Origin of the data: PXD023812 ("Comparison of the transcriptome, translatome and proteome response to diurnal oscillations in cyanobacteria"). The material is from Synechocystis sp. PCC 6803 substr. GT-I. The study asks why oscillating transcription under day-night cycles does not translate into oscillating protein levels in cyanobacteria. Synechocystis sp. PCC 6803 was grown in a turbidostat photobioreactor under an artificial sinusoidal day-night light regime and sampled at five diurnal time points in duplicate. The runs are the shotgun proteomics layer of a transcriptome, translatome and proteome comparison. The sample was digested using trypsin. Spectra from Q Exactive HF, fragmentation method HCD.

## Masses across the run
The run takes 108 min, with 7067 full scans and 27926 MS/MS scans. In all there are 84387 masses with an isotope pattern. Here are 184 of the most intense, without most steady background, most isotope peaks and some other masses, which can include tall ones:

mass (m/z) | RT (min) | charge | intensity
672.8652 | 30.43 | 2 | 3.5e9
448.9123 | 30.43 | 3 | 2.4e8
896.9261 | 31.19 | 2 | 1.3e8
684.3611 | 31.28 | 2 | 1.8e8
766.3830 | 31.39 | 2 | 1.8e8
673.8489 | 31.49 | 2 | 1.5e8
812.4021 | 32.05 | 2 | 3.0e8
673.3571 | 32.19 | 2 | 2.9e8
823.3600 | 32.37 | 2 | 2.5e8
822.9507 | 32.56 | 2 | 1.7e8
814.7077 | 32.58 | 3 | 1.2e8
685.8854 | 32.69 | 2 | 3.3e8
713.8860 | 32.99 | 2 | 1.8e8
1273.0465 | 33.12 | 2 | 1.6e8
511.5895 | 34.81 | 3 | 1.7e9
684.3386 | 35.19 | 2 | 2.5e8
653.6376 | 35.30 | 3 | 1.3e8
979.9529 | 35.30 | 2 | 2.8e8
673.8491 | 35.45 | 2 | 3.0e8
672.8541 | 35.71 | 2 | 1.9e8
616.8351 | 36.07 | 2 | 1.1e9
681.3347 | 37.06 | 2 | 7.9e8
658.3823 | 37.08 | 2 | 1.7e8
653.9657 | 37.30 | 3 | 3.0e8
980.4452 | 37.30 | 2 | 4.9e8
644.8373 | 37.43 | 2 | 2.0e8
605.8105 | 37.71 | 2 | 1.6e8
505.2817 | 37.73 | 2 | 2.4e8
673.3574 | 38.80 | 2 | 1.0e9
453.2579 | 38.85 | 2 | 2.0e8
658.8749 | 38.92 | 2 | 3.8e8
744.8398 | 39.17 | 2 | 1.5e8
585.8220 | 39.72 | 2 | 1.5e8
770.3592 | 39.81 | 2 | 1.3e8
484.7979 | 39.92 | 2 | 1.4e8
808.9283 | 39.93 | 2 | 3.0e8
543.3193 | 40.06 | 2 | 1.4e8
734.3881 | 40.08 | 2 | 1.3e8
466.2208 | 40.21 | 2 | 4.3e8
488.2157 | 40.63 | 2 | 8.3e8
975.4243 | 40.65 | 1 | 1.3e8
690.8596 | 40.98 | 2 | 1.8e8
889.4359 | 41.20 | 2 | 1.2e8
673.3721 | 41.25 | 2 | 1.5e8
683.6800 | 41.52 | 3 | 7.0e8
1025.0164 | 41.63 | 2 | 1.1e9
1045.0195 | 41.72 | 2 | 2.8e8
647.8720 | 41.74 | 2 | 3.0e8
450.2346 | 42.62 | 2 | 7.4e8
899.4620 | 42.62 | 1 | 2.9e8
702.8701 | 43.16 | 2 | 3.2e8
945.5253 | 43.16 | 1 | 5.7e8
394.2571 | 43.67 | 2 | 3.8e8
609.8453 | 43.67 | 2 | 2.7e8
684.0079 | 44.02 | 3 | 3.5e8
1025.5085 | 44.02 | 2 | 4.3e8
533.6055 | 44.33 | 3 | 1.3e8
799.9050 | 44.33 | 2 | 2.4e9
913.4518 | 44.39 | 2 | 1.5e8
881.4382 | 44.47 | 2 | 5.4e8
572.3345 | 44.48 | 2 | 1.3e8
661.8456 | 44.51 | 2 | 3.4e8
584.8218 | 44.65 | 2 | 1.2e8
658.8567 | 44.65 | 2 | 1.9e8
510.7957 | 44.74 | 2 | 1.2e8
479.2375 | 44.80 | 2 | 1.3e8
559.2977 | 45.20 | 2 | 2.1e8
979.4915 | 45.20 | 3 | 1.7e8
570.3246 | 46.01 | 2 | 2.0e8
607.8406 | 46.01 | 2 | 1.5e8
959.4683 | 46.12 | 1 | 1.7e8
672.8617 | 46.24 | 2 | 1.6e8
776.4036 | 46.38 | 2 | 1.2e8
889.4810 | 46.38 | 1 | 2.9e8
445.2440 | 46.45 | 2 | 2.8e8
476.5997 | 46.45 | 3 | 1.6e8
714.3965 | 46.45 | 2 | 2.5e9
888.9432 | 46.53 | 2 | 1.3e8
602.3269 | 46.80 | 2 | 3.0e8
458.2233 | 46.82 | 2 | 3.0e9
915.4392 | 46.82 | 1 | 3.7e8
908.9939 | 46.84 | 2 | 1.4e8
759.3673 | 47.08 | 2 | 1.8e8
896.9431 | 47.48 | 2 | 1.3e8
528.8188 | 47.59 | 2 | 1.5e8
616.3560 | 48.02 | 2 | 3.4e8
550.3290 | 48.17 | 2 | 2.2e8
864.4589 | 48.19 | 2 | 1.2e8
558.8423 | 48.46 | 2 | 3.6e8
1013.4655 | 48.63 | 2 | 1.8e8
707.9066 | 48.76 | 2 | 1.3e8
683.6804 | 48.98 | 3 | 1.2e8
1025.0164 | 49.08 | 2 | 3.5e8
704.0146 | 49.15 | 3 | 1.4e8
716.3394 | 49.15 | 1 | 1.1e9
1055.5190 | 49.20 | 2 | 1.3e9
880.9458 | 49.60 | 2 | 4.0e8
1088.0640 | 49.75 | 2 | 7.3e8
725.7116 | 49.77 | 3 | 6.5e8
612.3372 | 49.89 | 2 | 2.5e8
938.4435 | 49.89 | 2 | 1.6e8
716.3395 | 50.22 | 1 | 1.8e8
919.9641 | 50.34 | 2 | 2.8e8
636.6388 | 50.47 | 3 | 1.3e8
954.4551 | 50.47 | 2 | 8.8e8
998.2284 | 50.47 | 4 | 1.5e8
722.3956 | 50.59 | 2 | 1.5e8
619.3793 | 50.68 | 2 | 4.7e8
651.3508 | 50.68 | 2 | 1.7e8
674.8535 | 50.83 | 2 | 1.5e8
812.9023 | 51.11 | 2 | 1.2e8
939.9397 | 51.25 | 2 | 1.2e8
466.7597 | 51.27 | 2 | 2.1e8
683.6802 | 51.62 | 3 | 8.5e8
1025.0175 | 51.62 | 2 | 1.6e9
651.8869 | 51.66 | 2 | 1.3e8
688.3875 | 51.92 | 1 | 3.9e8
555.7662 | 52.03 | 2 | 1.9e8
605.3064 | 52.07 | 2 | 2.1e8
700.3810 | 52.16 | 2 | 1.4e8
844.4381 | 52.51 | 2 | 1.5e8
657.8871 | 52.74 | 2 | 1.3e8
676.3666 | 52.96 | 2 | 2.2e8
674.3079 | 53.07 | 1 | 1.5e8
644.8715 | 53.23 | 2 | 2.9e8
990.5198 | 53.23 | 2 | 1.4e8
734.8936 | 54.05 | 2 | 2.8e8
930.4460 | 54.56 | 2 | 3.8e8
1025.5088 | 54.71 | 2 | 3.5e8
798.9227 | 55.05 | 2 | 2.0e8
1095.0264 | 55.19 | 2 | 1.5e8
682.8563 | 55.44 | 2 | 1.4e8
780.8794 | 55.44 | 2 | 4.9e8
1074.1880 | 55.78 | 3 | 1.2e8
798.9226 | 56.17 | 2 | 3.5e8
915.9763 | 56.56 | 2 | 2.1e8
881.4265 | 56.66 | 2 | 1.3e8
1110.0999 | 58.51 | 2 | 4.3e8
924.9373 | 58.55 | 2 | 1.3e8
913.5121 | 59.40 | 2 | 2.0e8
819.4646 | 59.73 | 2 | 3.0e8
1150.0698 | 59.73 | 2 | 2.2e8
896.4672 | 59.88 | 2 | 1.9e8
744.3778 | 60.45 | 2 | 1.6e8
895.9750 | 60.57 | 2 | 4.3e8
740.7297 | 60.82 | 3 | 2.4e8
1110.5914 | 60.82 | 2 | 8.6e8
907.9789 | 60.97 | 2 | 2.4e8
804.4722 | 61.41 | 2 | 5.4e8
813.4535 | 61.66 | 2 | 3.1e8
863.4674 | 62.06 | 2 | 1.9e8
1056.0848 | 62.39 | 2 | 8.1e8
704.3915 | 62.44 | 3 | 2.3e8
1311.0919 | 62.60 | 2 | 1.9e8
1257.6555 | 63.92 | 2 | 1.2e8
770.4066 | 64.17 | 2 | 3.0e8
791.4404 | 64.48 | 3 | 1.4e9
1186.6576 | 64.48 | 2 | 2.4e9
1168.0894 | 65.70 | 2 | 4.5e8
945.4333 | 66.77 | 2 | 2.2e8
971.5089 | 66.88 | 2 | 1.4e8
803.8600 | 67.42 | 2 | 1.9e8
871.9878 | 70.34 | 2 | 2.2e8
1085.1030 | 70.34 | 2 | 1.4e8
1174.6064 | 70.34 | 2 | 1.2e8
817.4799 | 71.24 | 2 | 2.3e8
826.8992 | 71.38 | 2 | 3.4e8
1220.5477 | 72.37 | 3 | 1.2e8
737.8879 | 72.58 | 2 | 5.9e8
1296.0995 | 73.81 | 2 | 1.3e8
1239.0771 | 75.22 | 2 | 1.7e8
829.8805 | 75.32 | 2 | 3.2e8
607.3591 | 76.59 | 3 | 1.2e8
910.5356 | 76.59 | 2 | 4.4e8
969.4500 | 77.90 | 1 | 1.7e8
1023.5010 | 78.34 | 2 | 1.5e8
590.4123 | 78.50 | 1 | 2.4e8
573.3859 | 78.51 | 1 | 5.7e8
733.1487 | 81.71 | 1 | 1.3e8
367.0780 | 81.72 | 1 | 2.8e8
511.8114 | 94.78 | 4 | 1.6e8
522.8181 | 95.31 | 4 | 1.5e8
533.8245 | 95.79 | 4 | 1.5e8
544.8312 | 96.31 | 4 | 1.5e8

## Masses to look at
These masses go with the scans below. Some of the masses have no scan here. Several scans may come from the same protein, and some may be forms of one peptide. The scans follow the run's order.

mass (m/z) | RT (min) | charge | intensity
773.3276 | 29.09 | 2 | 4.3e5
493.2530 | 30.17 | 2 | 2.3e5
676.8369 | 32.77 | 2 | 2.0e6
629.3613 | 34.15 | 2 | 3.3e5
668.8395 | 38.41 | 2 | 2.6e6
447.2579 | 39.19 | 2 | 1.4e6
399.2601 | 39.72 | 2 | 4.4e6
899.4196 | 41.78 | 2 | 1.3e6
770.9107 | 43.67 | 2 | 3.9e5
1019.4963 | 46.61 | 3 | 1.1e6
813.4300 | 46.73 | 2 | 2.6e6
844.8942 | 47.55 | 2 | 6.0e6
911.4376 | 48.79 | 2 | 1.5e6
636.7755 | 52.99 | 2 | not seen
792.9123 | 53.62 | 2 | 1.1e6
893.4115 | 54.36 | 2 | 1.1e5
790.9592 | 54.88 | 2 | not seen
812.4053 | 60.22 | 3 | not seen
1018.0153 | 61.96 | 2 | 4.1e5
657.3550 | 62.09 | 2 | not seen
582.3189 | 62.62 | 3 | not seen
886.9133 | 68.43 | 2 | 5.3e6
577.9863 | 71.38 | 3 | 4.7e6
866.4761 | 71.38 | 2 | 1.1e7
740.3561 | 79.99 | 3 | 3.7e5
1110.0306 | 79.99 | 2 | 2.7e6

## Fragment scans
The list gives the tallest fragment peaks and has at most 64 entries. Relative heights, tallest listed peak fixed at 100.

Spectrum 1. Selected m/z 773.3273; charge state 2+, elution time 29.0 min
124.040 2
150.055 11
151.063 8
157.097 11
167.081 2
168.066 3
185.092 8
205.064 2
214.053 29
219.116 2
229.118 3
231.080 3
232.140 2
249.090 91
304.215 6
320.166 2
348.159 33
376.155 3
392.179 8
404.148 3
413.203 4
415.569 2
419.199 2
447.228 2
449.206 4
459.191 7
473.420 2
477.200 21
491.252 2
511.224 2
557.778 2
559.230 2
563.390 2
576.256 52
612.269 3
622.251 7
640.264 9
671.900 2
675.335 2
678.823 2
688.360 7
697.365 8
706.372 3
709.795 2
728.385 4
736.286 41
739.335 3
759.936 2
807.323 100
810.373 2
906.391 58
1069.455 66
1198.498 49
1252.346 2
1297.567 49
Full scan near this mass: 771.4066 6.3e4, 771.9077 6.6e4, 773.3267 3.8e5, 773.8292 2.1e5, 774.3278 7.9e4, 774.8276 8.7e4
Best hit: TM(+15.99)VEYVAC(+57.02)PSC(+57.02)GR
P(correct): 99%
Also possible: n/a
Fragment matches: 232.140 y2 +GR, 576.256 y5 +PSC(+57.02), 736.286 y6 +C(+57.02), 807.323 y7 +A, 906.391 y8 +V, 1069.455 y9 +Y, 1198.498 y10 +E, 1297.567 y11 +V, 249.090 b2 +TM(+15.99), 348.159 b3 +V, 477.200 b4 +E, 640.264 b5 +Y, 739.335 b6 +V, 810.373 b7 +A, 559.230 y5-NH3, 185.092 b2-CH4SO, 231.080 b2-H2O, 413.203 b4-CH4SO, 459.191 b4-H2O, 622.251 b5-H2O, 675.335 b6-CH4SO, 320.166 a3, 449.206 a4, 612.269 a5, 229.118 int VE, 376.155 int M(+15.99)VE, 392.179 int VEY, 491.252 int VEYV

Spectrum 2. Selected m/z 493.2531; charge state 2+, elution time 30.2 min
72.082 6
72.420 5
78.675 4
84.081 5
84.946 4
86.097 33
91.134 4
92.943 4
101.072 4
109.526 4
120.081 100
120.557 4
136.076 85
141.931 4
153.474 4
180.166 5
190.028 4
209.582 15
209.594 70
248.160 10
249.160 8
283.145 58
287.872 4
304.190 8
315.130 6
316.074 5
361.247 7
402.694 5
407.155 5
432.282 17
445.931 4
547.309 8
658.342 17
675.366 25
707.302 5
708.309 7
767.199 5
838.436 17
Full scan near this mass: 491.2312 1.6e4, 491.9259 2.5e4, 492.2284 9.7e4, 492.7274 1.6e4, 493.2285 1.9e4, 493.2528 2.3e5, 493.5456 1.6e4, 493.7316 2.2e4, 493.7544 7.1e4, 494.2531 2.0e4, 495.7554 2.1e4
Best hit: FYQDALTK
P(correct): 99%
Also possible: n/a
Fragment matches: 248.160 y2 +TK, 361.247 y3 +L, 432.282 y4 +A, 547.309 y5 +D, 675.366 y6 +Q, 838.436 y7 +Y, 658.342 y6-NH3, 283.145 a2, 315.130 int QDA, 407.155 int YQD, 84.081 imm(K-NH3), 86.097 imm(L/I), 101.072 imm(Q), 120.081 imm(F), 136.076 imm(Y)

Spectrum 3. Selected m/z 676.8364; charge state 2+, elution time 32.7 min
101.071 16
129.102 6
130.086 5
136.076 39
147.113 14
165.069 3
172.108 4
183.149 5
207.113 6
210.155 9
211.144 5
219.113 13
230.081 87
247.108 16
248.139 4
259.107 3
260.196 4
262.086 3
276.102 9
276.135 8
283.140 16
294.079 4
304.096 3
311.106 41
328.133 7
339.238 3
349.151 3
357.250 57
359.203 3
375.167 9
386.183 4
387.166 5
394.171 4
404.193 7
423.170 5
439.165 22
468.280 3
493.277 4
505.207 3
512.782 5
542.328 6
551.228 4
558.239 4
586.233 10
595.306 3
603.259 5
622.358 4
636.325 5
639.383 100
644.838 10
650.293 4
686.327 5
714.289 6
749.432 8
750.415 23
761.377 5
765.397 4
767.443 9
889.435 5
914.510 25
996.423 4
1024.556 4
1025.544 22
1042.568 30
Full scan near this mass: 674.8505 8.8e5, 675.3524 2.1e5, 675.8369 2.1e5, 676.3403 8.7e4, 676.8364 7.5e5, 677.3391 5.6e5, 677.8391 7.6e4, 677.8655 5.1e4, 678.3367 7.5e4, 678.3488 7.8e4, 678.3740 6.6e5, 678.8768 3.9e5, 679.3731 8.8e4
Best hit: YM(+15.99)QFQPGQPLK
P(correct): 99%
Also possible: n/a
Fragment matches: 147.113 y1 +K, 260.196 y2 +L, 357.250 y3 +P, 542.328 y5 +GQ, 639.383 y6 +P, 767.443 y7 +Q, 914.510 y8 +F, 1042.568 y9 +Q, 595.306 y10++ +M(+15.99), 311.106 b2 +YM(+15.99), 439.165 b3 +Q, 586.233 b4 +F, 714.289 b5 +Q, 996.423 b8 +PGQ, 129.102 y1-H2O, 130.086 y1-NH3, 339.238 y3-H2O, 468.280 y4-NH3, 622.358 y6-NH3, 750.415 y7-NH3, 1025.544 y9-NH3, 247.108 b2-CH4SO, 375.167 b3-CH4SO, 650.293 b5-CH4SO, 558.239 a4, 644.838 precursor-CH4SO++, 183.149 int PL-CO, 211.144 int PL, 248.139 int QF-CO, 276.102 int M(+15.99)Q, 276.135 int QF, 283.140 int QPG, 404.193 int QFQ, 423.170 int M(+15.99)QF, 493.277 int PGQPL, 551.228 int M(+15.99)QFQ, 101.071 imm(Q), 136.076 imm(Y)

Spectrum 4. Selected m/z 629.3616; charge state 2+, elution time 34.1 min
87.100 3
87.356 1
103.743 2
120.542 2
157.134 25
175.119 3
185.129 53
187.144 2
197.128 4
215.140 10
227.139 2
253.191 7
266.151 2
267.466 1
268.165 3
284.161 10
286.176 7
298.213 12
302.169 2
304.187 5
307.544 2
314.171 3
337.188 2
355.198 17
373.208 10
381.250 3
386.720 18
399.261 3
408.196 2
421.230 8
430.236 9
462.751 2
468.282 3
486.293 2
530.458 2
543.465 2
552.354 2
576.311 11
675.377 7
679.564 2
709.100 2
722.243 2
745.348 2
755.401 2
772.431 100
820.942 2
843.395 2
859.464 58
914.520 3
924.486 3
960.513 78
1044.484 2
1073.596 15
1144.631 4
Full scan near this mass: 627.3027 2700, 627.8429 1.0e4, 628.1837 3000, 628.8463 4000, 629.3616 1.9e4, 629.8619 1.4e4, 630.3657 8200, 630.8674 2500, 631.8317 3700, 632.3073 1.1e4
Best hit: IAITSPVAQTTR
P(correct): 99%
Also possible: n/a
Fragment matches: 175.119 y1 +R, 576.311 y5, 675.377 y6 +V, 772.431 y7 +P, 386.720 y7++, 859.464 y8 +S, 430.236 y8++, 960.513 y9 +T, 1073.596 y10 +I, 1144.631 y11 +A, 185.129 b2 +IA, 298.213 b3 +I, 399.261 b4 +T, 486.293 b5 +S, 755.401 y7-NH3, 421.230 y8-H2O++, 381.250 b4-H2O, 468.282 b5-H2O, 157.134 a2, 187.144 int IT-CO, 197.128 int PV, 215.140 int IT, 266.151 int SPV-H2O, 268.165 int PVA, 284.161 int SPV, 286.176 int AIT, 302.169 int ITS, 355.198 int SPVA, 373.208 int AITS

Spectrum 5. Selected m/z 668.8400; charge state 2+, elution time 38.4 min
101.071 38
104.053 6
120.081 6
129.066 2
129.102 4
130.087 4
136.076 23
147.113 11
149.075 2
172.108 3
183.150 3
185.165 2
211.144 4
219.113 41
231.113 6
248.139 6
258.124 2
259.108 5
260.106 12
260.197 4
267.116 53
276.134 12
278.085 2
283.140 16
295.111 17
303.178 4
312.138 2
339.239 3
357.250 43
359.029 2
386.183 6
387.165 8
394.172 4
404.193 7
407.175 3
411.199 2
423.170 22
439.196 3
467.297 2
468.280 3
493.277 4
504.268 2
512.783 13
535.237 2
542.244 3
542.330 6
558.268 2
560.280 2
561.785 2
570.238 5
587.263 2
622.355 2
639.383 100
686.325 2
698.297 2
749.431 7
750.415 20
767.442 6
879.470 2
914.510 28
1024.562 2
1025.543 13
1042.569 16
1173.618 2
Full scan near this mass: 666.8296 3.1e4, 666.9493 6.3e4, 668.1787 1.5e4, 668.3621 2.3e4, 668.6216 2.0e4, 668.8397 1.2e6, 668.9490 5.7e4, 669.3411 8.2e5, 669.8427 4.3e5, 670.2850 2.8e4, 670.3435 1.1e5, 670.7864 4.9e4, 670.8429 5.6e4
Against scan 3, the neutral mass is about 15.99 Da lighter. The peaks in common include scan 3's y1, y2, y3, y5, y6, y7, y8 and y9. Shifted by that mass: that scan's b2 to 295.111, b3 to 423.170, b4 to 570.238, b5 to 698.297.
Best hit: YMQFQPGQPLK
P(correct): 99%
Also possible: n/a
Fragment matches: 147.113 y1 +K, 260.197 y2 +L, 357.250 y3 +P, 542.330 y5 +GQ, 639.383 y6 +P, 767.442 y7 +Q, 914.510 y8 +F, 1042.569 y9 +Q, 1173.618 y10 +M, 295.111 b2 +YM, 423.170 b3 +Q, 570.238 b4 +F, 698.297 b5 +Q, 129.102 y1-H2O, 130.087 y1-NH3, 339.239 y3-H2O, 467.297 y4-H2O, 468.280 y4-NH3, 622.355 y6-NH3, 750.415 y7-NH3, 1025.543 y9-NH3, 267.116 a2, 542.244 a4, 183.150 int PL-CO, 211.144 int PL, 248.139 int QF-CO, 260.106 int MQ, 276.134 int QF, 283.140 int QPG, 404.193 int QFQ, 407.175 int MQF, 411.199 int QPGQ, 493.277 int PGQPL, 535.237 int MQFQ, 101.071 imm(Q), 104.053 imm(M), 120.081 imm(F), 136.076 imm(Y)

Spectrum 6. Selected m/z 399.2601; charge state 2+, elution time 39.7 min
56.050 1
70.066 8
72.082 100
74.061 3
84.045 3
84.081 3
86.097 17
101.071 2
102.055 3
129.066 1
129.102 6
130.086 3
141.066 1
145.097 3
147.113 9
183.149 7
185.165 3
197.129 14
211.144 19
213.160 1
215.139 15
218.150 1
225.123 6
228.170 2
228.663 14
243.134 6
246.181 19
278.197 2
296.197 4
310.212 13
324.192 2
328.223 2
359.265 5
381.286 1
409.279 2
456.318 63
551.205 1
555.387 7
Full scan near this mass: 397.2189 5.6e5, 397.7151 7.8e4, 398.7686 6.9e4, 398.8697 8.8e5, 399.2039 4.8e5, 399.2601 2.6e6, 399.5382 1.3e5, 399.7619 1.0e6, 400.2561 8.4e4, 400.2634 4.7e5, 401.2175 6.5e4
Best hit: ELVPLVK
P(correct): 99%
Also possible: n/a
Fragment matches: 147.113 y1 +K, 246.181 y2 +V, 359.265 y3 +L, 456.318 y4 +P, 228.663 y4++, 555.387 y5 +V, 278.197 y5++, 243.134 b2 +EL, 129.102 y1-H2O, 130.086 y1-NH3, 228.170 y2-H2O, 225.123 b2-H2O, 324.192 b3-H2O, 102.055 a1, 215.139 a2, 183.149 int PL-CO, 185.165 int LV-CO, 197.129 int VP, 211.144 int PL, 213.160 int LV, 310.212 int LVP, 409.279 int VPLV, 70.066 imm(P), 72.082 imm(V), 84.045 imm(E-H2O), 84.081 imm(K-NH3), 86.097 imm(L/I)

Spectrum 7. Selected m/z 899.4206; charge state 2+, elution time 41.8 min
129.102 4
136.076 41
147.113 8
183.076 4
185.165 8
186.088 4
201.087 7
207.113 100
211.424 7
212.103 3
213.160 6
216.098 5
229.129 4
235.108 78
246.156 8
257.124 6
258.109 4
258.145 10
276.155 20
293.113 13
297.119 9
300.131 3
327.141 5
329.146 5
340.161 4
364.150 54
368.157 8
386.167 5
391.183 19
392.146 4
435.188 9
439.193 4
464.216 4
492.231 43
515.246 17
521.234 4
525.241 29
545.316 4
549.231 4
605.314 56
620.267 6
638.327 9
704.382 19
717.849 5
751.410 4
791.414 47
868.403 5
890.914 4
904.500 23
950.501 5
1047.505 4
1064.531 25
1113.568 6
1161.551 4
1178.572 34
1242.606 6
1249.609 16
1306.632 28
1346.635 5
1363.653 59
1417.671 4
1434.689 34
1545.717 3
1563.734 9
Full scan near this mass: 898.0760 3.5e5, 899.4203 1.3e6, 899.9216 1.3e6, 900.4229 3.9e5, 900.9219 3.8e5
Best hit: AYEAGGANC(+57.02)LSVLTDEK
P(correct): 99%
Also possible: n/a
Fragment matches: 147.113 y1 +K, 276.155 y2 +E, 391.183 y3 +D, 492.231 y4 +T, 605.314 y5 +L, 704.382 y6 +V, 791.414 y7 +S, 904.500 y8 +L, 1064.531 y9 +C(+57.02), 1178.572 y10 +N, 1249.609 y11 +A, 1363.653 y13 +GG, 1434.689 y14 +A, 717.849 y14++, 1563.734 y15 +E, 235.108 b2 +AY, 364.150 b3 +E, 435.188 b4 +A, 549.231 b6 +GG, 620.267 b7 +A, 129.102 y1-H2O, 258.145 y2-H2O, 1047.505 y9-NH3, 1161.551 y10-NH3, 1346.635 y13-NH3, 1417.671 y14-NH3, 1545.717 y15-H2O, 207.113 a2, 521.234 a6, 890.914 precursor-NH3++, 183.076 int EA-H2O, 185.165 int VL-CO, 186.088 int AN, 201.087 int EA, 213.160 int VL, 257.124 int AGGA, 258.109 int EAG, 293.113 int YE, 300.131 int GGAN, 136.076 imm(Y)

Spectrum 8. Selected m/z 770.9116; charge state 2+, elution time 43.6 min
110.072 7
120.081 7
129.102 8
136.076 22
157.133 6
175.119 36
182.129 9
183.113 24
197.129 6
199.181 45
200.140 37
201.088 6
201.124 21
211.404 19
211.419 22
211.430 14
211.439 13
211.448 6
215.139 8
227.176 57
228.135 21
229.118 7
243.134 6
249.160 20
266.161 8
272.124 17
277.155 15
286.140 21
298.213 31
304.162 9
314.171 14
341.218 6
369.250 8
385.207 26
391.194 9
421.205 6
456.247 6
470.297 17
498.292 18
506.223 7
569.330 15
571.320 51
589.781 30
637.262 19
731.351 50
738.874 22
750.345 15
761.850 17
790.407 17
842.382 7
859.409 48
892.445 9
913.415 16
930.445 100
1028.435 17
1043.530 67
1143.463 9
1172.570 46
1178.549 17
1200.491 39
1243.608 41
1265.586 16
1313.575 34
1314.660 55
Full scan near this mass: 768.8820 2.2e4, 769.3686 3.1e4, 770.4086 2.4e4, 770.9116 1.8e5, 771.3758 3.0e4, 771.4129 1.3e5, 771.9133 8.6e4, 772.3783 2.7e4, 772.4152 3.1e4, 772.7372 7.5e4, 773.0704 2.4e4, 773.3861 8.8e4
Best hit: ILAAELAQC(+57.02)PGLER
P(correct): 99%
Also possible: n/a
Fragment matches: 175.119 y1 +R, 304.162 y2 +E, 571.320 y5 +PGL, 731.351 y6 +C(+57.02), 859.409 y7 +Q, 930.445 y8 +A, 1043.530 y9 +L, 1172.570 y10 +E, 1243.608 y11 +A, 227.176 b2 +IL, 298.213 b3 +A, 369.250 b4 +A, 498.292 b5 +E, 842.382 y7-NH3, 421.205 y7-H2O++, 913.415 y8-NH3, 199.181 a2, 470.297 a5, 201.088 int AE, 215.139 int EL-CO, 243.134 int EL, 272.124 int AAE, 314.171 int AEL, 385.207 int LAAE

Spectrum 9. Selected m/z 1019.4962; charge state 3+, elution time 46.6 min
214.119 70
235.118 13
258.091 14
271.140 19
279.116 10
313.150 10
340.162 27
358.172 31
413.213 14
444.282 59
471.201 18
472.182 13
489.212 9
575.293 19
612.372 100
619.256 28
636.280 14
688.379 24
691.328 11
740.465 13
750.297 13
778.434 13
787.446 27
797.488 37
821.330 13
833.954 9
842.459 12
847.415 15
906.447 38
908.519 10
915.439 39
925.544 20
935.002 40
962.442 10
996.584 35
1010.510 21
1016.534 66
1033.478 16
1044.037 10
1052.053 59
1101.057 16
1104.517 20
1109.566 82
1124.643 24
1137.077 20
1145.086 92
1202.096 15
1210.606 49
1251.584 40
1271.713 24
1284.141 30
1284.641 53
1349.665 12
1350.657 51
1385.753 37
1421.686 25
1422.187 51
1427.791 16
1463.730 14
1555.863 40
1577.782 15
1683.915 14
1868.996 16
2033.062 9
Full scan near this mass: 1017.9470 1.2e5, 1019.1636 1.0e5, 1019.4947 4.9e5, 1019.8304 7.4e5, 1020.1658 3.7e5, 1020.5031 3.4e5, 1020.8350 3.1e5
Best hit: NVGSMFMAN(+0.98)AYGQQGLNFQAQGKPAPTVK at M+1
P(correct): 90%
Also possible: n/a
Fragment matches: 444.282 y4, 612.372 y6 +PA, 740.465 y7 +K, 797.488 y8 +G, 925.544 y9 +Q, 996.584 y10 +A, 1124.643 y11 +Q, 1271.713 y12 +F, 1385.753 y13 +N, 1555.863 y15 +GL, 778.434 y15++, 1683.915 y16 +Q, 842.459 y16++, 1868.996 y18 +GQ, 935.002 y18++, 1016.534 y19++ +Y, 1052.053 y20++ +A, 1109.566 y21++ +N(+0.98), 1145.086 y22++ +A, 1210.606 y23++ +M, 1284.141 y24++ +F, 1349.665 y25++ +M, 1421.686 y27++ +GS, 214.119 b2 +NV, 271.140 b3 +G, 358.172 b4 +S, 489.212 b5 +M, 636.280 b6 +F, 908.519 y9-NH3, 833.954 y16-NH3++, 1101.057 y21-NH3++, 1202.096 y23-NH3++, 340.162 b4-H2O, 471.201 b5-H2O, 472.182 b5-NH3, 619.256 b6-NH3, 750.297 b7-NH3, 821.330 b8-NH3, 279.116 int MF, 413.213 int QGLN, 1284.641 y24++ 13C, 1422.187 y27++ 13C

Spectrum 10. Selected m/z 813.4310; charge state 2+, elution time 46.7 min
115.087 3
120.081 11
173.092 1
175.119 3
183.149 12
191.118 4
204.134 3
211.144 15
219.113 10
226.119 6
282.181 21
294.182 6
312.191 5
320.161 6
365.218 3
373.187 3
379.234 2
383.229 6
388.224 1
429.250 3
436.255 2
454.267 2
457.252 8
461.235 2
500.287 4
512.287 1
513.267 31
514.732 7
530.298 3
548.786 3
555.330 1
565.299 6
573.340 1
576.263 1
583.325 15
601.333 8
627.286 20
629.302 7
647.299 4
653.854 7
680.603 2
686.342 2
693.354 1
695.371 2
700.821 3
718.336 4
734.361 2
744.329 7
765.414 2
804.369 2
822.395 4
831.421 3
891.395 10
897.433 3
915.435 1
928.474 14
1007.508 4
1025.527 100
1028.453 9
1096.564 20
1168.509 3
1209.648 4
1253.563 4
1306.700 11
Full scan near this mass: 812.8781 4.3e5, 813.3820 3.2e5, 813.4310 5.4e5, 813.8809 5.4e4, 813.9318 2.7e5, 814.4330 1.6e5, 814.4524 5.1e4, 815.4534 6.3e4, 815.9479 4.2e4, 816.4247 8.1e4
Best hit: FATPLAPPLAADQEGK
P(correct): 99%
Also possible: n/a
Fragment matches: 204.134 y2 +GK, 461.235 y4 +QE, 576.263 y5 +D, 647.299 y6 +A, 718.336 y7 +A, 831.421 y8 +L, 928.474 y9 +P, 1025.527 y10 +P, 513.267 y10++, 1096.564 y11 +A, 548.786 y11++, 1209.648 y12 +L, 1306.700 y13 +P, 653.854 y13++, 219.113 b2 +FA, 320.161 b3 +T, 530.298 b5 +PL, 601.333 b6 +A, 1007.508 y10-H2O, 695.371 y14-H2O++, 512.287 b5-H2O, 583.325 b6-H2O, 191.118 a2, 573.340 a6, 173.092 int AT, 183.149 int PL-CO, 211.144 int PL, 282.181 int PLA, 294.182 int TPL-H2O, 312.191 int TPL, 379.234 int PLAP, 383.229 int ATPL, 565.299 int PPLAAD, 120.081 imm(F)

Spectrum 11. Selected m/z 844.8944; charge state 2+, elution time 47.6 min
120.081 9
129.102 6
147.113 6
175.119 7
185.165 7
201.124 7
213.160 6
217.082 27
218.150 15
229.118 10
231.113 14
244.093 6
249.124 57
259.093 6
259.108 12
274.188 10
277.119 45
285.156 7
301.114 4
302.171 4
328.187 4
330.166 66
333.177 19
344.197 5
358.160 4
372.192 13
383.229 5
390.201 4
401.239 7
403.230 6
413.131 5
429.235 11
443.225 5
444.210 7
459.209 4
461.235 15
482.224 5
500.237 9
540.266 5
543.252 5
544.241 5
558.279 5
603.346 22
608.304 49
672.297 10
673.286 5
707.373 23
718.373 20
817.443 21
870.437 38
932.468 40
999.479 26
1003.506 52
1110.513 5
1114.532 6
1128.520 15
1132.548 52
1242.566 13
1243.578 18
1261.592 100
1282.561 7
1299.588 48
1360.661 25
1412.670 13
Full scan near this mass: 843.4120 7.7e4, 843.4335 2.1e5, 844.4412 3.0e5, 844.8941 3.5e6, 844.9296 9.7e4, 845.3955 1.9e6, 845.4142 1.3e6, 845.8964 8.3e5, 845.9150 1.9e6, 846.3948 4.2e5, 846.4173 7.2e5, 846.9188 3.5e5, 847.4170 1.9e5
Best hit: EFLGNEEYVFQDAK
P(correct): 99%
Also possible: n/a
Fragment matches: 147.113 y1 +K, 218.150 y2 +A, 333.177 y3 +D, 461.235 y4 +Q, 608.304 y5 +F, 707.373 y6 +V, 870.437 y7 +Y, 999.479 y8 +E, 1128.520 y9 +E, 1242.566 y10 +N, 1299.588 y11 +G, 1412.670 y12 +L, 277.119 b2 +EF, 390.201 b3 +L, 129.102 y1-H2O, 201.124 y2-NH3, 443.225 y4-H2O, 444.210 y4-NH3, 1110.513 y9-H2O, 1282.561 y11-NH3, 259.108 b2-H2O, 372.192 b3-H2O, 543.252 b5-H2O, 544.241 b5-NH3, 672.297 b6-H2O, 673.286 b6-NH3, 249.124 a2, 244.093 int NE, 259.093 int EE, 285.156 int LGN, 301.114 int GNE, 120.081 imm(F), 1243.578 y10 13C
Apparently also in the isolation window: TDLVEEADVDSLEVR (2+, m/z 845.41): 175.119 y1, 217.082 b2, 274.188 y2, 330.166 b3, 403.230 y3, 429.235 b4, 558.279 b5, 603.346 y5, 718.373 y6, 817.443 y7, 932.468 y8, 1003.506 y9, 1132.548 y10, 1261.592 y11, 1360.661 y12

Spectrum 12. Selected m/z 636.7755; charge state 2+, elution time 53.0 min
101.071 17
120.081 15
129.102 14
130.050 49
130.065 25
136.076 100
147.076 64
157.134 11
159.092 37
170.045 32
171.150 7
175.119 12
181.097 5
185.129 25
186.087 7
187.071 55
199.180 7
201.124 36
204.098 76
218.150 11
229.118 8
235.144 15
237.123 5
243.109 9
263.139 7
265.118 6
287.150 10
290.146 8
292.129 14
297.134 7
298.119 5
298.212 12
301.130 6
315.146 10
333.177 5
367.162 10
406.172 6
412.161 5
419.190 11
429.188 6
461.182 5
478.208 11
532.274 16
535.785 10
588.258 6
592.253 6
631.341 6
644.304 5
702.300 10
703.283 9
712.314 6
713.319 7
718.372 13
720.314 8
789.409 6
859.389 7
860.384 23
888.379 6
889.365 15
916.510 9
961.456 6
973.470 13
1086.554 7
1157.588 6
Best hit: QWYQNWYGQ
P(correct): 99%
Also possible: n/a
Fragment matches: 147.076 y1 +Q, 204.098 y2 +G, 367.162 y3 +Y, 315.146 b2 +QW, 478.208 b3 +Y, 720.314 b5 +QN, 130.050 y1-NH3, 186.087 y2-H2O, 187.071 y2-NH3, 297.134 b2-H2O, 298.119 b2-NH3, 461.182 b3-NH3, 588.258 b4-H2O, 702.300 b5-H2O, 703.283 b5-NH3, 888.379 b6-H2O, 889.365 b6-NH3, 101.071 a1, 287.150 a2, 243.109 int QN, 292.129 int YQ, 301.130 int NW, 406.172 int YQN, 429.188 int QNW, 592.253 int WYQN, 136.076 imm(Y), 159.092 imm(W)
Apparently also in the isolation window: IALLFYTDGEK (2+, m/z 635.34): 185.129 b2, 298.212 b3, 333.177 y3, 712.314 y6, 859.389 y7

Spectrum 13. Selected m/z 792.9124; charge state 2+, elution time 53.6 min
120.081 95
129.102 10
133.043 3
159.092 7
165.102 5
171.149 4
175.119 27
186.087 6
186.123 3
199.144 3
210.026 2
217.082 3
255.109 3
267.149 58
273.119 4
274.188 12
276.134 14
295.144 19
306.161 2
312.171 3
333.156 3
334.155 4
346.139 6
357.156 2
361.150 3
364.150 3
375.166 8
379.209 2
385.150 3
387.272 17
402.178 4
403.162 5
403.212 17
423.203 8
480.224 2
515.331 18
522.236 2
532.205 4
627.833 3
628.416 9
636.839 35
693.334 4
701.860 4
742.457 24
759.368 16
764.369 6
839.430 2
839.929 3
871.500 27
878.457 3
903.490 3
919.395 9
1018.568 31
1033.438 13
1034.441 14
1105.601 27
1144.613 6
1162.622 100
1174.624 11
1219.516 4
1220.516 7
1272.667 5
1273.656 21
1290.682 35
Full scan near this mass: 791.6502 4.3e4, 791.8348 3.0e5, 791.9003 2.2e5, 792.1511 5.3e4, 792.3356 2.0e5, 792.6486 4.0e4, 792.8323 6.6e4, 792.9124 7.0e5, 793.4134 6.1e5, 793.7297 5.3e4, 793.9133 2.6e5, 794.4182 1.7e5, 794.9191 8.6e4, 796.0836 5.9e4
Best hit: FFQGSFENLQLVR
P(correct): 99%
Also possible: n/a
Fragment matches: 175.119 y1 +R, 274.188 y2 +V, 387.272 y3 +L, 515.331 y4 +Q, 628.416 y5 +L, 742.457 y6 +N, 871.500 y7 +E, 1018.568 y8 +F, 1105.601 y9 +S, 1162.622 y10 +G, 1290.682 y11 +Q, 295.144 b2 +FF, 423.203 b3 +Q, 480.224 b4 +G, 1144.613 y10-H2O, 1272.667 y11-H2O, 1273.656 y11-NH3, 636.839 y11-H2O++, 267.149 a2, 186.087 int QG, 255.109 int QGS-H2O, 273.119 int QGS, 276.134 int FQ, 333.156 int FQG, 346.139 int SFE-H2O, 364.150 int SFE, 120.081 imm(F)

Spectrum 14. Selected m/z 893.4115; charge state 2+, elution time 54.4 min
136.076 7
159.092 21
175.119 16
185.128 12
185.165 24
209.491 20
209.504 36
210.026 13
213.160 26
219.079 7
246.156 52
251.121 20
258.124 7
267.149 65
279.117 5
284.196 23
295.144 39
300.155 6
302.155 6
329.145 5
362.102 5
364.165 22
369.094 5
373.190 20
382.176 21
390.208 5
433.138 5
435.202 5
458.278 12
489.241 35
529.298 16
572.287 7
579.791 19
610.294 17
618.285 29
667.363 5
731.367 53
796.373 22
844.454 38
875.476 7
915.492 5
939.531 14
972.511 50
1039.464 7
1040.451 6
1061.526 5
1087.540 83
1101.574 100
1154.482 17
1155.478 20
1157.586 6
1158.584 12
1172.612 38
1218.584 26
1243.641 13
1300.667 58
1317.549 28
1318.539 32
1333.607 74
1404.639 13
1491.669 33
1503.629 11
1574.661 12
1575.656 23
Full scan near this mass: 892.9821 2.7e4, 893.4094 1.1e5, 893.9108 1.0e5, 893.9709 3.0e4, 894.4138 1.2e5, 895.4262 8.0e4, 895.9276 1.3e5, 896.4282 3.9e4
Best hit: FFSAN(+0.98)MDGAILEGADAR
P(correct): 99%
Also possible: n/a
Fragment matches: 175.119 y1 +R, 246.156 y2 +A, 489.241 y5 +GAD, 618.285 y6 +E, 731.367 y7 +L, 844.454 y8 +I, 915.492 y9 +A, 972.511 y10 +G, 1087.540 y11 +D, 1218.584 y12 +M, 1333.607 y13 +N(+0.98), 1404.639 y14 +A, 1491.669 y15 +S, 295.144 b2 +FF, 382.176 b3 +S, 364.165 b3-H2O, 435.202 b4-H2O, 267.149 a2, 185.128 int AI, 300.155 int LEG, 362.102 int N(+0.98)MD, 433.138 int AN(+0.98)MD

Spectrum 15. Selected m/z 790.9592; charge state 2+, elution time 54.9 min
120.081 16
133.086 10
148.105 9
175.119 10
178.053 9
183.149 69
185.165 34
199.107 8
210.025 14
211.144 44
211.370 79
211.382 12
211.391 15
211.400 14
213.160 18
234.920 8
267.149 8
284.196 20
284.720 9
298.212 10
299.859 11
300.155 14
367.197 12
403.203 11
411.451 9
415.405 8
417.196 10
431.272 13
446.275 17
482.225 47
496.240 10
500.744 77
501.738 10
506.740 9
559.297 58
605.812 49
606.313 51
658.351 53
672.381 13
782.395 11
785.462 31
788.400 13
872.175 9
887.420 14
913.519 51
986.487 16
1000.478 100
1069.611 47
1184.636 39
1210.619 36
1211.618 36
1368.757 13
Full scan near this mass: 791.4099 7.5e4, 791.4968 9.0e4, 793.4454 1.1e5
Best hit: VLALDGVQLIGVNNR
P(correct): 99%
Also possible: n/a
Fragment matches: 175.119 y1 +R, 403.203 y3 +NN, 559.297 y5 +GV, 672.381 y6 +I, 785.462 y7 +L, 913.519 y8 +Q, 1069.611 y10 +GV, 1184.636 y11 +D, 1368.757 y13 +AL, 213.160 b2 +VL, 284.196 b3 +A, 185.165 a2, 298.212 int LAL, 300.155 int ALD

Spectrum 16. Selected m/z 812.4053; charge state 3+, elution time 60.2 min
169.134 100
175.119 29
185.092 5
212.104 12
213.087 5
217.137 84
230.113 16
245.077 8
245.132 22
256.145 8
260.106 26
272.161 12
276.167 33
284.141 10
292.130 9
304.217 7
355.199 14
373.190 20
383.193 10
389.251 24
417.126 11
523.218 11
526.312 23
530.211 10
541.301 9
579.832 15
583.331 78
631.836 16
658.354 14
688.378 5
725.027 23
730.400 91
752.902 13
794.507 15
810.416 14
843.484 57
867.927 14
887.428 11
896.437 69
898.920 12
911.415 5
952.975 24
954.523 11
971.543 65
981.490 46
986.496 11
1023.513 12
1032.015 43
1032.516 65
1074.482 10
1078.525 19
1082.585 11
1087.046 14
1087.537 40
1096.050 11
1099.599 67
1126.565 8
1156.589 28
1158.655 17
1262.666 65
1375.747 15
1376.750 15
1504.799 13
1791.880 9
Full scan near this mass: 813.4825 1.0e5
Best hit: LMQTGLGDDELYQQLFGHLTR
P(correct): 99%
Also possible: n/a
Fragment matches: 175.119 y1 +R, 276.167 y2 +T, 389.251 y3 +L, 526.312 y4 +H, 583.331 y5 +G, 730.400 y6 +F, 843.484 y7 +L, 971.543 y8 +Q, 1099.599 y9 +Q, 1262.666 y10 +Y, 631.836 y10++, 1375.747 y11 +L, 688.378 y11++, 1504.799 y12 +E, 752.902 y12++, 810.416 y13++ +D, 867.927 y14++ +D, 1791.880 y15 +G, 896.437 y15++, 952.975 y16++ +L, 981.490 y17++ +G, 1032.015 y18++ +T, 1096.050 y19++ +Q, 245.132 b2 +LM, 373.190 b3 +Q, 954.523 y8-NH3, 541.301 y9-H2O++, 887.428 y15-H2O++, 1087.046 y19-H2O++, 1087.537 y19-NH3++, 217.137 a2, 212.104 int QT-H2O, 230.113 int QT, 245.077 int DE, 260.106 int MQ, 272.161 int TGL, 292.130 int YQ, 417.126 int GDDE, 1032.516 y18++ 13C, 1376.750 y11 13C

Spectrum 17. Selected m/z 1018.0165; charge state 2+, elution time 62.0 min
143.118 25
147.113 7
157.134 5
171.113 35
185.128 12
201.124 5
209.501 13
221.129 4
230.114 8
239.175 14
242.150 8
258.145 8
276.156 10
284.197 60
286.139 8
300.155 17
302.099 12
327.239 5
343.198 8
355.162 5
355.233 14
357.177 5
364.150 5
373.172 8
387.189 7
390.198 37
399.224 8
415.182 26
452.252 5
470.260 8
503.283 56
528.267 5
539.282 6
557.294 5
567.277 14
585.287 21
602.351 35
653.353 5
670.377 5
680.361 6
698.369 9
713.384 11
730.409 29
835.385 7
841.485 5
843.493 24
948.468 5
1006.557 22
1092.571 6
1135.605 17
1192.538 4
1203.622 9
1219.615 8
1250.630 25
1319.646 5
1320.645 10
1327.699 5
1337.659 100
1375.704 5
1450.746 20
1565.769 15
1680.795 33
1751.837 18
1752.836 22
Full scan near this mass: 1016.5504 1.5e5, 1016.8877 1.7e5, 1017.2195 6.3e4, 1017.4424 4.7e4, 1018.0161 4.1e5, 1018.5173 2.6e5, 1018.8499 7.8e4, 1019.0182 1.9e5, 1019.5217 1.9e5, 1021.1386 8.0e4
Best hit: GILADDISDEYLQVLNEK
P(correct): 99%
Also possible: n/a
Fragment matches: 147.113 y1 +K, 276.156 y2 +E, 390.198 y3 +N, 503.283 y4 +L, 602.351 y5 +V, 730.409 y6 +Q, 843.493 y7 +L, 1006.557 y8 +Y, 1135.605 y9 +E, 1250.630 y10 +D, 1337.659 y11 +S, 1450.746 y12 +I, 1565.769 y13 +D, 1680.795 y14 +D, 1751.837 y15 +A, 171.113 b2 +GI, 284.197 b3 +L, 355.233 b4 +A, 470.260 b5 +D, 585.287 b6 +D, 698.369 b7 +I, 1192.538 b11, 258.145 y2-H2O, 373.172 y3-NH3, 713.384 y6-NH3, 1319.646 y11-H2O, 452.252 b5-H2O, 567.277 b6-H2O, 680.361 b7-H2O, 143.118 a2, 327.239 a4, 557.294 a6, 670.377 a7, 157.134 int LA-CO, 185.128 int LA, 201.124 int IS, 242.150 int LQ, 300.155 int LAD, 302.099 int ADD, 357.177 int LNE, 415.182 int LADD, 1752.836 y15 13C

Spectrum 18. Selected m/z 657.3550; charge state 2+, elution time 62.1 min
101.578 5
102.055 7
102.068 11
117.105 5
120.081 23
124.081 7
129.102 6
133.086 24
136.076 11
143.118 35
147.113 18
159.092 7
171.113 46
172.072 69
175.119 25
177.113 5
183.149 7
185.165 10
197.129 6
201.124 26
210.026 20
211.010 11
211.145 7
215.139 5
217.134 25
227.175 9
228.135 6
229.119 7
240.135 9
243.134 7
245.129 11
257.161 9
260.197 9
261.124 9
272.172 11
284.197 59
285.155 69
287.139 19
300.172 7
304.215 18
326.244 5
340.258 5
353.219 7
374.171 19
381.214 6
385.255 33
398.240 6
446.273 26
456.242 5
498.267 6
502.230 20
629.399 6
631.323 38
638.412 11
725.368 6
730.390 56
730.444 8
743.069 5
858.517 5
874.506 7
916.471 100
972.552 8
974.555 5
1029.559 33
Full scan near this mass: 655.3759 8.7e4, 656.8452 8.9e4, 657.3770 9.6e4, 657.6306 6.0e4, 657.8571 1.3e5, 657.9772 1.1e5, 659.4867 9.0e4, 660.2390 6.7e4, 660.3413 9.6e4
Best hit: GNLLWVMDLPR
P(correct): 99%
Also possible: n/a
Fragment matches: 175.119 y1 +R, 272.172 y2 +P, 385.255 y3 +L, 631.323 y5 +MD, 730.390 y6 +V, 916.471 y7 +W, 1029.559 y8 +L, 172.072 b2 +GN, 285.155 b3 +L, 398.240 b4 +L, 381.214 b4-NH3, 257.161 a3, 183.149 int LP-CO, 201.124 int DL-CO, 211.145 int LP, 227.175 int LL, 228.135 int NL, 229.119 int DL, 300.172 int LW, 159.092 imm(W)

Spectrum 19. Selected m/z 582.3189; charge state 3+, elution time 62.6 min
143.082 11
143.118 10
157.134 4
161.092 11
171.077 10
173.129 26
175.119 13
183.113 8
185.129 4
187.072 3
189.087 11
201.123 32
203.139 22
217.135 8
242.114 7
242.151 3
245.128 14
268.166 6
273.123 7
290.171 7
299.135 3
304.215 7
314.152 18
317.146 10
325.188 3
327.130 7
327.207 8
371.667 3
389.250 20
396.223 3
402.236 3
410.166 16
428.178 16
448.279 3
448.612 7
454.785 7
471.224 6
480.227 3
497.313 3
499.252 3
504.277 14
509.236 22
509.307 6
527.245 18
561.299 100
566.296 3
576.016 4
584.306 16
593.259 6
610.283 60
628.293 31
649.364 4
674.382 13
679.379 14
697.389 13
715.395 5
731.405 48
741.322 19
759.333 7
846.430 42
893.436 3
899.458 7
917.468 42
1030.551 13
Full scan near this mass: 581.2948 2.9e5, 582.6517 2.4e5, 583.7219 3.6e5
Best hit: STAGIATLLADGIGDTIR
P(correct): 99%
Also possible: n/a
Fragment matches: 175.119 y1 +R, 389.250 y3 +TI, 504.277 y4 +D, 561.299 y5 +G, 674.382 y6 +I, 731.405 y7 +G, 846.430 y8 +D, 917.468 y9 +A, 1030.551 y10 +L, 189.087 b2 +ST, 317.146 b4 +AG, 715.395 b8, 899.458 y9-H2O, 649.364 y13-H2O++, 171.077 b2-H2O, 242.114 b3-H2O, 299.135 b4-H2O, 584.306 b7-H2O, 697.389 b8-H2O, 161.092 a2, 157.134 int IA-CO, 185.129 int IA, 187.072 int AD, 242.151 int AGI

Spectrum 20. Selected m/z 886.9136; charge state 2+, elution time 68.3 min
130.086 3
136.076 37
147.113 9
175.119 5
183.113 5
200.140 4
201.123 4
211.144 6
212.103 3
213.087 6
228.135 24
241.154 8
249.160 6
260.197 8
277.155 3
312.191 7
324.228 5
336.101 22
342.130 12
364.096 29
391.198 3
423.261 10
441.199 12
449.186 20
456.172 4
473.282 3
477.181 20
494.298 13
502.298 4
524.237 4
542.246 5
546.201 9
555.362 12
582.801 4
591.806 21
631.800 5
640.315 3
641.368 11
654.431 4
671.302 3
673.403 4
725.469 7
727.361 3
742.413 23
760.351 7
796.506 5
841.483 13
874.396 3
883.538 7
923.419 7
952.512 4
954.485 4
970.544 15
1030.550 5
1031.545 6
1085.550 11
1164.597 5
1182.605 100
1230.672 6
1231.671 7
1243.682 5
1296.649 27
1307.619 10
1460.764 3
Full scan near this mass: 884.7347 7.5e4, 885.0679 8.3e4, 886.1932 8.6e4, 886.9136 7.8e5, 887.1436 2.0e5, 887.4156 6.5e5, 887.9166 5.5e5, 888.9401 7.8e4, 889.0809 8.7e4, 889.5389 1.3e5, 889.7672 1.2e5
Best hit: C(+39.99)GYINPDEVTFAYLK
P(correct): 70%
Also possible: n/a
Fragment matches: 147.113 y1 +K, 260.197 y2 +L, 423.261 y3 +Y, 494.298 y4 +A, 641.368 y5 +F, 742.413 y6 +T, 841.483 y7 +V, 1085.550 y9 +DE, 1182.605 y10 +P, 591.806 y10++, 1296.649 y11 +N, 364.096 b3 +C(+39.99)GY, 477.181 b4 +I, 130.086 y1-NH3, 952.512 y8-H2O, 1164.597 y10-H2O, 582.801 y10-H2O++, 640.315 y11-NH3++, 336.101 a3, 449.186 a4, 183.113 int VT-H2O, 200.140 int IN-CO, 201.123 int VT, 212.103 int NP, 213.087 int PD, 228.135 int IN, 249.160 int YI-CO, 277.155 int YI, 342.130 int PDE, 391.198 int YIN, 441.199 int PDEV, 456.172 int NPDE, 542.246 int PDEVT, 136.076 imm(Y)

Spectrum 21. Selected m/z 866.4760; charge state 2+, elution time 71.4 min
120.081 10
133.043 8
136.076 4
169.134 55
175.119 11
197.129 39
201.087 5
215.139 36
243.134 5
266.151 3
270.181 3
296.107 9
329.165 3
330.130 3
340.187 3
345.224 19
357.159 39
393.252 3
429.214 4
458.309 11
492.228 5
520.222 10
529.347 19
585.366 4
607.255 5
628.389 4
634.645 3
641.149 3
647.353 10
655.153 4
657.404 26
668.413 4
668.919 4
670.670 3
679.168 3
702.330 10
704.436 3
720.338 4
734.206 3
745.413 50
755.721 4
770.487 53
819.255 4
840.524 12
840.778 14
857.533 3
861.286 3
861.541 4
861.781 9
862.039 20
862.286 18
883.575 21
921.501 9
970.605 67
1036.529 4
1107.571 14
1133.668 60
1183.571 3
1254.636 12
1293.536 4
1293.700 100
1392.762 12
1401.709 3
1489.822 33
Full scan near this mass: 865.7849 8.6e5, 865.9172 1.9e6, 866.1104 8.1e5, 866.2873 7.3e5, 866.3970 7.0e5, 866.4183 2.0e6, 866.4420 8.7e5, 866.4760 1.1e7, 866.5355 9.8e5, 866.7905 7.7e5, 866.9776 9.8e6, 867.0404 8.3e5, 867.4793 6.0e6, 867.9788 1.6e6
Best hit: EIPVC(+57.02)YSILQALGLR
P(correct): 98%
Also possible: n/a
Fragment matches: 175.119 y1 +R, 345.224 y3 +GL, 458.309 y4 +L, 529.347 y5 +A, 657.404 y6 +Q, 770.487 y7 +L, 883.575 y8 +I, 970.605 y9 +S, 1133.668 y10 +Y, 1293.700 y11 +C(+57.02), 647.353 y11++, 1392.762 y12 +V, 1489.822 y13 +P, 745.413 y13++, 243.134 b2 +EI, 340.187 b3 +P, 215.139 a2, 169.134 int PV-CO, 197.129 int PV, 357.159 int PVC(+57.02), 520.222 int PVC(+57.02)Y, 607.255 int PVC(+57.02)YS, 720.338 int PVC(+57.02)YSI, 133.043 imm(C(cam)), 136.076 imm(Y)
Apparently also in the isolation window: EAEFFADYILDELR (2+, m/z 865.92): 201.087 b2, 330.130 b3, 921.501 y7, 1036.529 y8, 1107.571 y9, 1254.636 y10, 1401.709 y11

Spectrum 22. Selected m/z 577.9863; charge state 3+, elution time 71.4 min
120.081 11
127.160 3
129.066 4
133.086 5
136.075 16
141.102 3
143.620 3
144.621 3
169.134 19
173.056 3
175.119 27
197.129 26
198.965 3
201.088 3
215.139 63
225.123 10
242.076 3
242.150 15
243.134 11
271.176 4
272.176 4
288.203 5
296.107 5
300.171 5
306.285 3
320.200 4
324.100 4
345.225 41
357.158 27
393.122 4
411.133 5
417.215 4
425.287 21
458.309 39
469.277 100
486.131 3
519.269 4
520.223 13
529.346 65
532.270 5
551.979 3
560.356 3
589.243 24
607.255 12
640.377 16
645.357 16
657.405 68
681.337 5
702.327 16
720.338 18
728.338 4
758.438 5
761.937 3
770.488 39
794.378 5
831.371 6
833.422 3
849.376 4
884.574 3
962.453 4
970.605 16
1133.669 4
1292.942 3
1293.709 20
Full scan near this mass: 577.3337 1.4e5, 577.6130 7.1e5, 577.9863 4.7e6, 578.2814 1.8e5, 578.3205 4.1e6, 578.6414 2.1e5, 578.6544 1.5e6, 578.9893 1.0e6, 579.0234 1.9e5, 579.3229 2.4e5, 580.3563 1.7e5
The same neutral mass as scan 21, in a different charge state and at about the same time. Recurring here: that scan's y3, y4, y5, y6, y7, y9, y10 and y11.
Best hit: EIPVC(+57.02)YSILQALGLR
P(correct): 99%
Also possible: n/a
Fragment matches: 175.119 y1 +R, 288.203 y2 +L, 345.225 y3 +G, 458.309 y4 +L, 529.346 y5 +A, 657.405 y6 +Q, 770.488 y7 +L, 970.605 y9 +SI, 1133.669 y10 +Y, 1293.709 y11 +C(+57.02), 243.134 b2 +EI, 849.376 b7, 271.176 y2-NH3, 640.377 y6-NH3, 225.123 b2-H2O, 831.371 b7-H2O, 215.139 a2, 169.134 int PV-CO, 197.129 int PV, 242.150 int LQ, 296.107 int C(+57.02)Y-CO, 324.100 int C(+57.02)Y, 357.158 int PVC(+57.02), 393.122 int C(+57.02)YS-H2O, 411.133 int C(+57.02)YS, 520.223 int PVC(+57.02)Y, 607.255 int PVC(+57.02)YS, 720.338 int PVC(+57.02)YSI, 136.075 imm(Y)

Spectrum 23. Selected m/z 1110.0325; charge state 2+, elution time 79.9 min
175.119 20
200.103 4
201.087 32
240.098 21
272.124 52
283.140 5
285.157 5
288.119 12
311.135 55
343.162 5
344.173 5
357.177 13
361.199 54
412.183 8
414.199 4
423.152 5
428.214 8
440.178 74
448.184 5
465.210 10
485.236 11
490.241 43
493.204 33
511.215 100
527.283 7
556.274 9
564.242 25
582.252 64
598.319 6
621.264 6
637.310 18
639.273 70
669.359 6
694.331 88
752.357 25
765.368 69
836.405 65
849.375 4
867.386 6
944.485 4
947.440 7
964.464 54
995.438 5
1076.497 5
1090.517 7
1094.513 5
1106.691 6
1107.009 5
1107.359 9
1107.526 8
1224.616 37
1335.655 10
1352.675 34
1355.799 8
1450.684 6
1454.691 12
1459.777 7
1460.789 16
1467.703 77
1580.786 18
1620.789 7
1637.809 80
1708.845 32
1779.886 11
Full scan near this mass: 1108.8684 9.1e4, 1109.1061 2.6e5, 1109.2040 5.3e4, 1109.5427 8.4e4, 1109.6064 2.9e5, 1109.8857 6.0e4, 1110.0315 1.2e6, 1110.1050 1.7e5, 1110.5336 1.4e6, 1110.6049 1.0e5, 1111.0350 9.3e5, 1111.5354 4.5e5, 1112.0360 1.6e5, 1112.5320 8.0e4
Best hit: (-17.03)-QQAEAAGLDQIFQAAGFEWR
P(correct): 99%
Also possible: n/a
Fragment matches: 175.119 y1 +R, 361.199 y2 +W, 490.241 y3 +E, 637.310 y4 +F, 694.331 y5 +G, 765.368 y6 +A, 836.405 y7 +A, 964.464 y8 +Q, 1224.616 y10 +IF, 1352.675 y11 +Q, 1467.703 y12 +D, 1580.786 y13 +L, 1637.809 y14 +G, 1708.845 y15 +A, 1779.886 y16 +A, 240.098 b2 +(-17.03)-QQ, 311.135 b3 +A, 440.178 b4 +E, 511.215 b5 +A, 582.252 b6 +A, 639.273 b7 +G, 752.357 b8 +L, 867.386 b9 +D, 995.438 b10 +Q, 1454.691 b14, 344.173 y2-NH3, 947.440 y8-NH3, 1094.513 y9-NH3, 1335.655 y11-NH3, 1450.684 y12-NH3, 1620.789 y14-NH3, 423.152 b4-NH3, 493.204 b5-H2O, 564.242 b6-H2O, 621.264 b7-H2O, 849.375 b9-H2O, 1090.517 b11-H2O, 283.140 a3, 412.183 a4, 200.103 int QA, 201.087 int AE, 272.124 int AEA, 343.162 int AEAA, 357.177 int LDQ, 414.199 int GLDQ

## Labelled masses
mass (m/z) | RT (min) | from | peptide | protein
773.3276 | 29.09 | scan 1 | TM(+15.99)VEYVAC(+57.02)PSC(+57.02)GR | ispG
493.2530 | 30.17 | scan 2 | FYQDALTK | Sll0588 protein (Q55862)
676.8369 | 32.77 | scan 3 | YM(+15.99)QFQPGQPLK | leuC
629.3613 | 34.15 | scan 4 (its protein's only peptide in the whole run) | IAITSPVAQTTR | era (rests on one peptide)
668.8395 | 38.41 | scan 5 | YMQFQPGQPLK | leuC
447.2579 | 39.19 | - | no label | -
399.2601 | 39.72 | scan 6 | ELVPLVK | trpC
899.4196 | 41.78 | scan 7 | AYEAGGANC(+57.02)LSVLTDEK | trpC
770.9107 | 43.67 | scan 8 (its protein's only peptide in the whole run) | ILAAELAQC(+57.02)PGLER | Slr0254 protein (P72718) (rests on one peptide)
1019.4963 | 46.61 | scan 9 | NVGSMFMAN(+0.98)AYGQQGLNFQAQGKPAPTVK at M+1 | Sll0588 protein (Q55862)
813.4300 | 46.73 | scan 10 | FATPLAPPLAADQEGK | bioD
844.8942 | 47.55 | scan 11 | EFLGNEEYVFQDAK | sll1304
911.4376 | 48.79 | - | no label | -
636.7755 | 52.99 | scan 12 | QWYQNWYGQ | Sll0788 protein (Q55943)
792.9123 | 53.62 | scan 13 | FFQGSFENLQLVR | trpC
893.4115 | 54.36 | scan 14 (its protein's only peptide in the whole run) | FFSAN(+0.98)MDGAILEGADAR | Sll0274 protein (P74392) (rests on one peptide)
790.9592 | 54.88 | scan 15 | VLALDGVQLIGVNNR | trpC
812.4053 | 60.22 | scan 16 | LMQTGLGDDELYQQLFGHLTR | bioD
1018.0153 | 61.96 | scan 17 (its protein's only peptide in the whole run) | GILADDISDEYLQVLNEK | nhaS2 (rests on one peptide)
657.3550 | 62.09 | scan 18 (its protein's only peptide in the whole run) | GNLLWVMDLPR | Sll1293 protein (P73174) (rests on one peptide)
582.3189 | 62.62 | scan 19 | STAGIATLLADGIGDTIR | ispG
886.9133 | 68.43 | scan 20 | C(+39.99)GYINPDEVTFAYLK (uncertain) | leuC, if the peptide is right
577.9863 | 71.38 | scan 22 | EIPVC(+57.02)YSILQALGLR | ispG
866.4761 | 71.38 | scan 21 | EIPVC(+57.02)YSILQALGLR | ispG
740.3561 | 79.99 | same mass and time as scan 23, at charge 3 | (-17.03)-QQAEAAGLDQIFQAAGFEWR | leuC
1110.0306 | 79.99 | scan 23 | (-17.03)-QQAEAAGLDQIFQAAGFEWR | leuC

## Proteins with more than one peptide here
- Scans 1, 19, 21 and 22: 3 peptides of 4-hydroxy-3-methylbut-2-en-1-yl diphosphate synthase (ferredoxin) (ispG, P73672). These scans cover residues 262-279, 289-303 and 305-317 of its 403 residues.
- Scans 2 and 9: 2 peptides of Sll0588 protein (sll0588, Q55862). These scans cover residues 56-92 of its 153 residues.
- Scans 3, 5 and 23: 2 peptides of 3-isopropylmalate dehydratase large subunit (leuC, P54384). These scans cover residues 325-335 and 384-403 of its 468 residues. Scan 20 may belong here too.
- Scans 6, 7, 13 and 15: 4 peptides of Indole-3-glycerol phosphate synthase (trpC, Q55508). These scans cover residues 48-54, 107-136 and 205-219 of its 295 residues.
- Scans 10 and 16: 2 peptides of ATP-dependent dethiobiotin synthetase BioD (bioD, Q55849). These scans cover residues 49-69 and 78-93 of its 237 residues.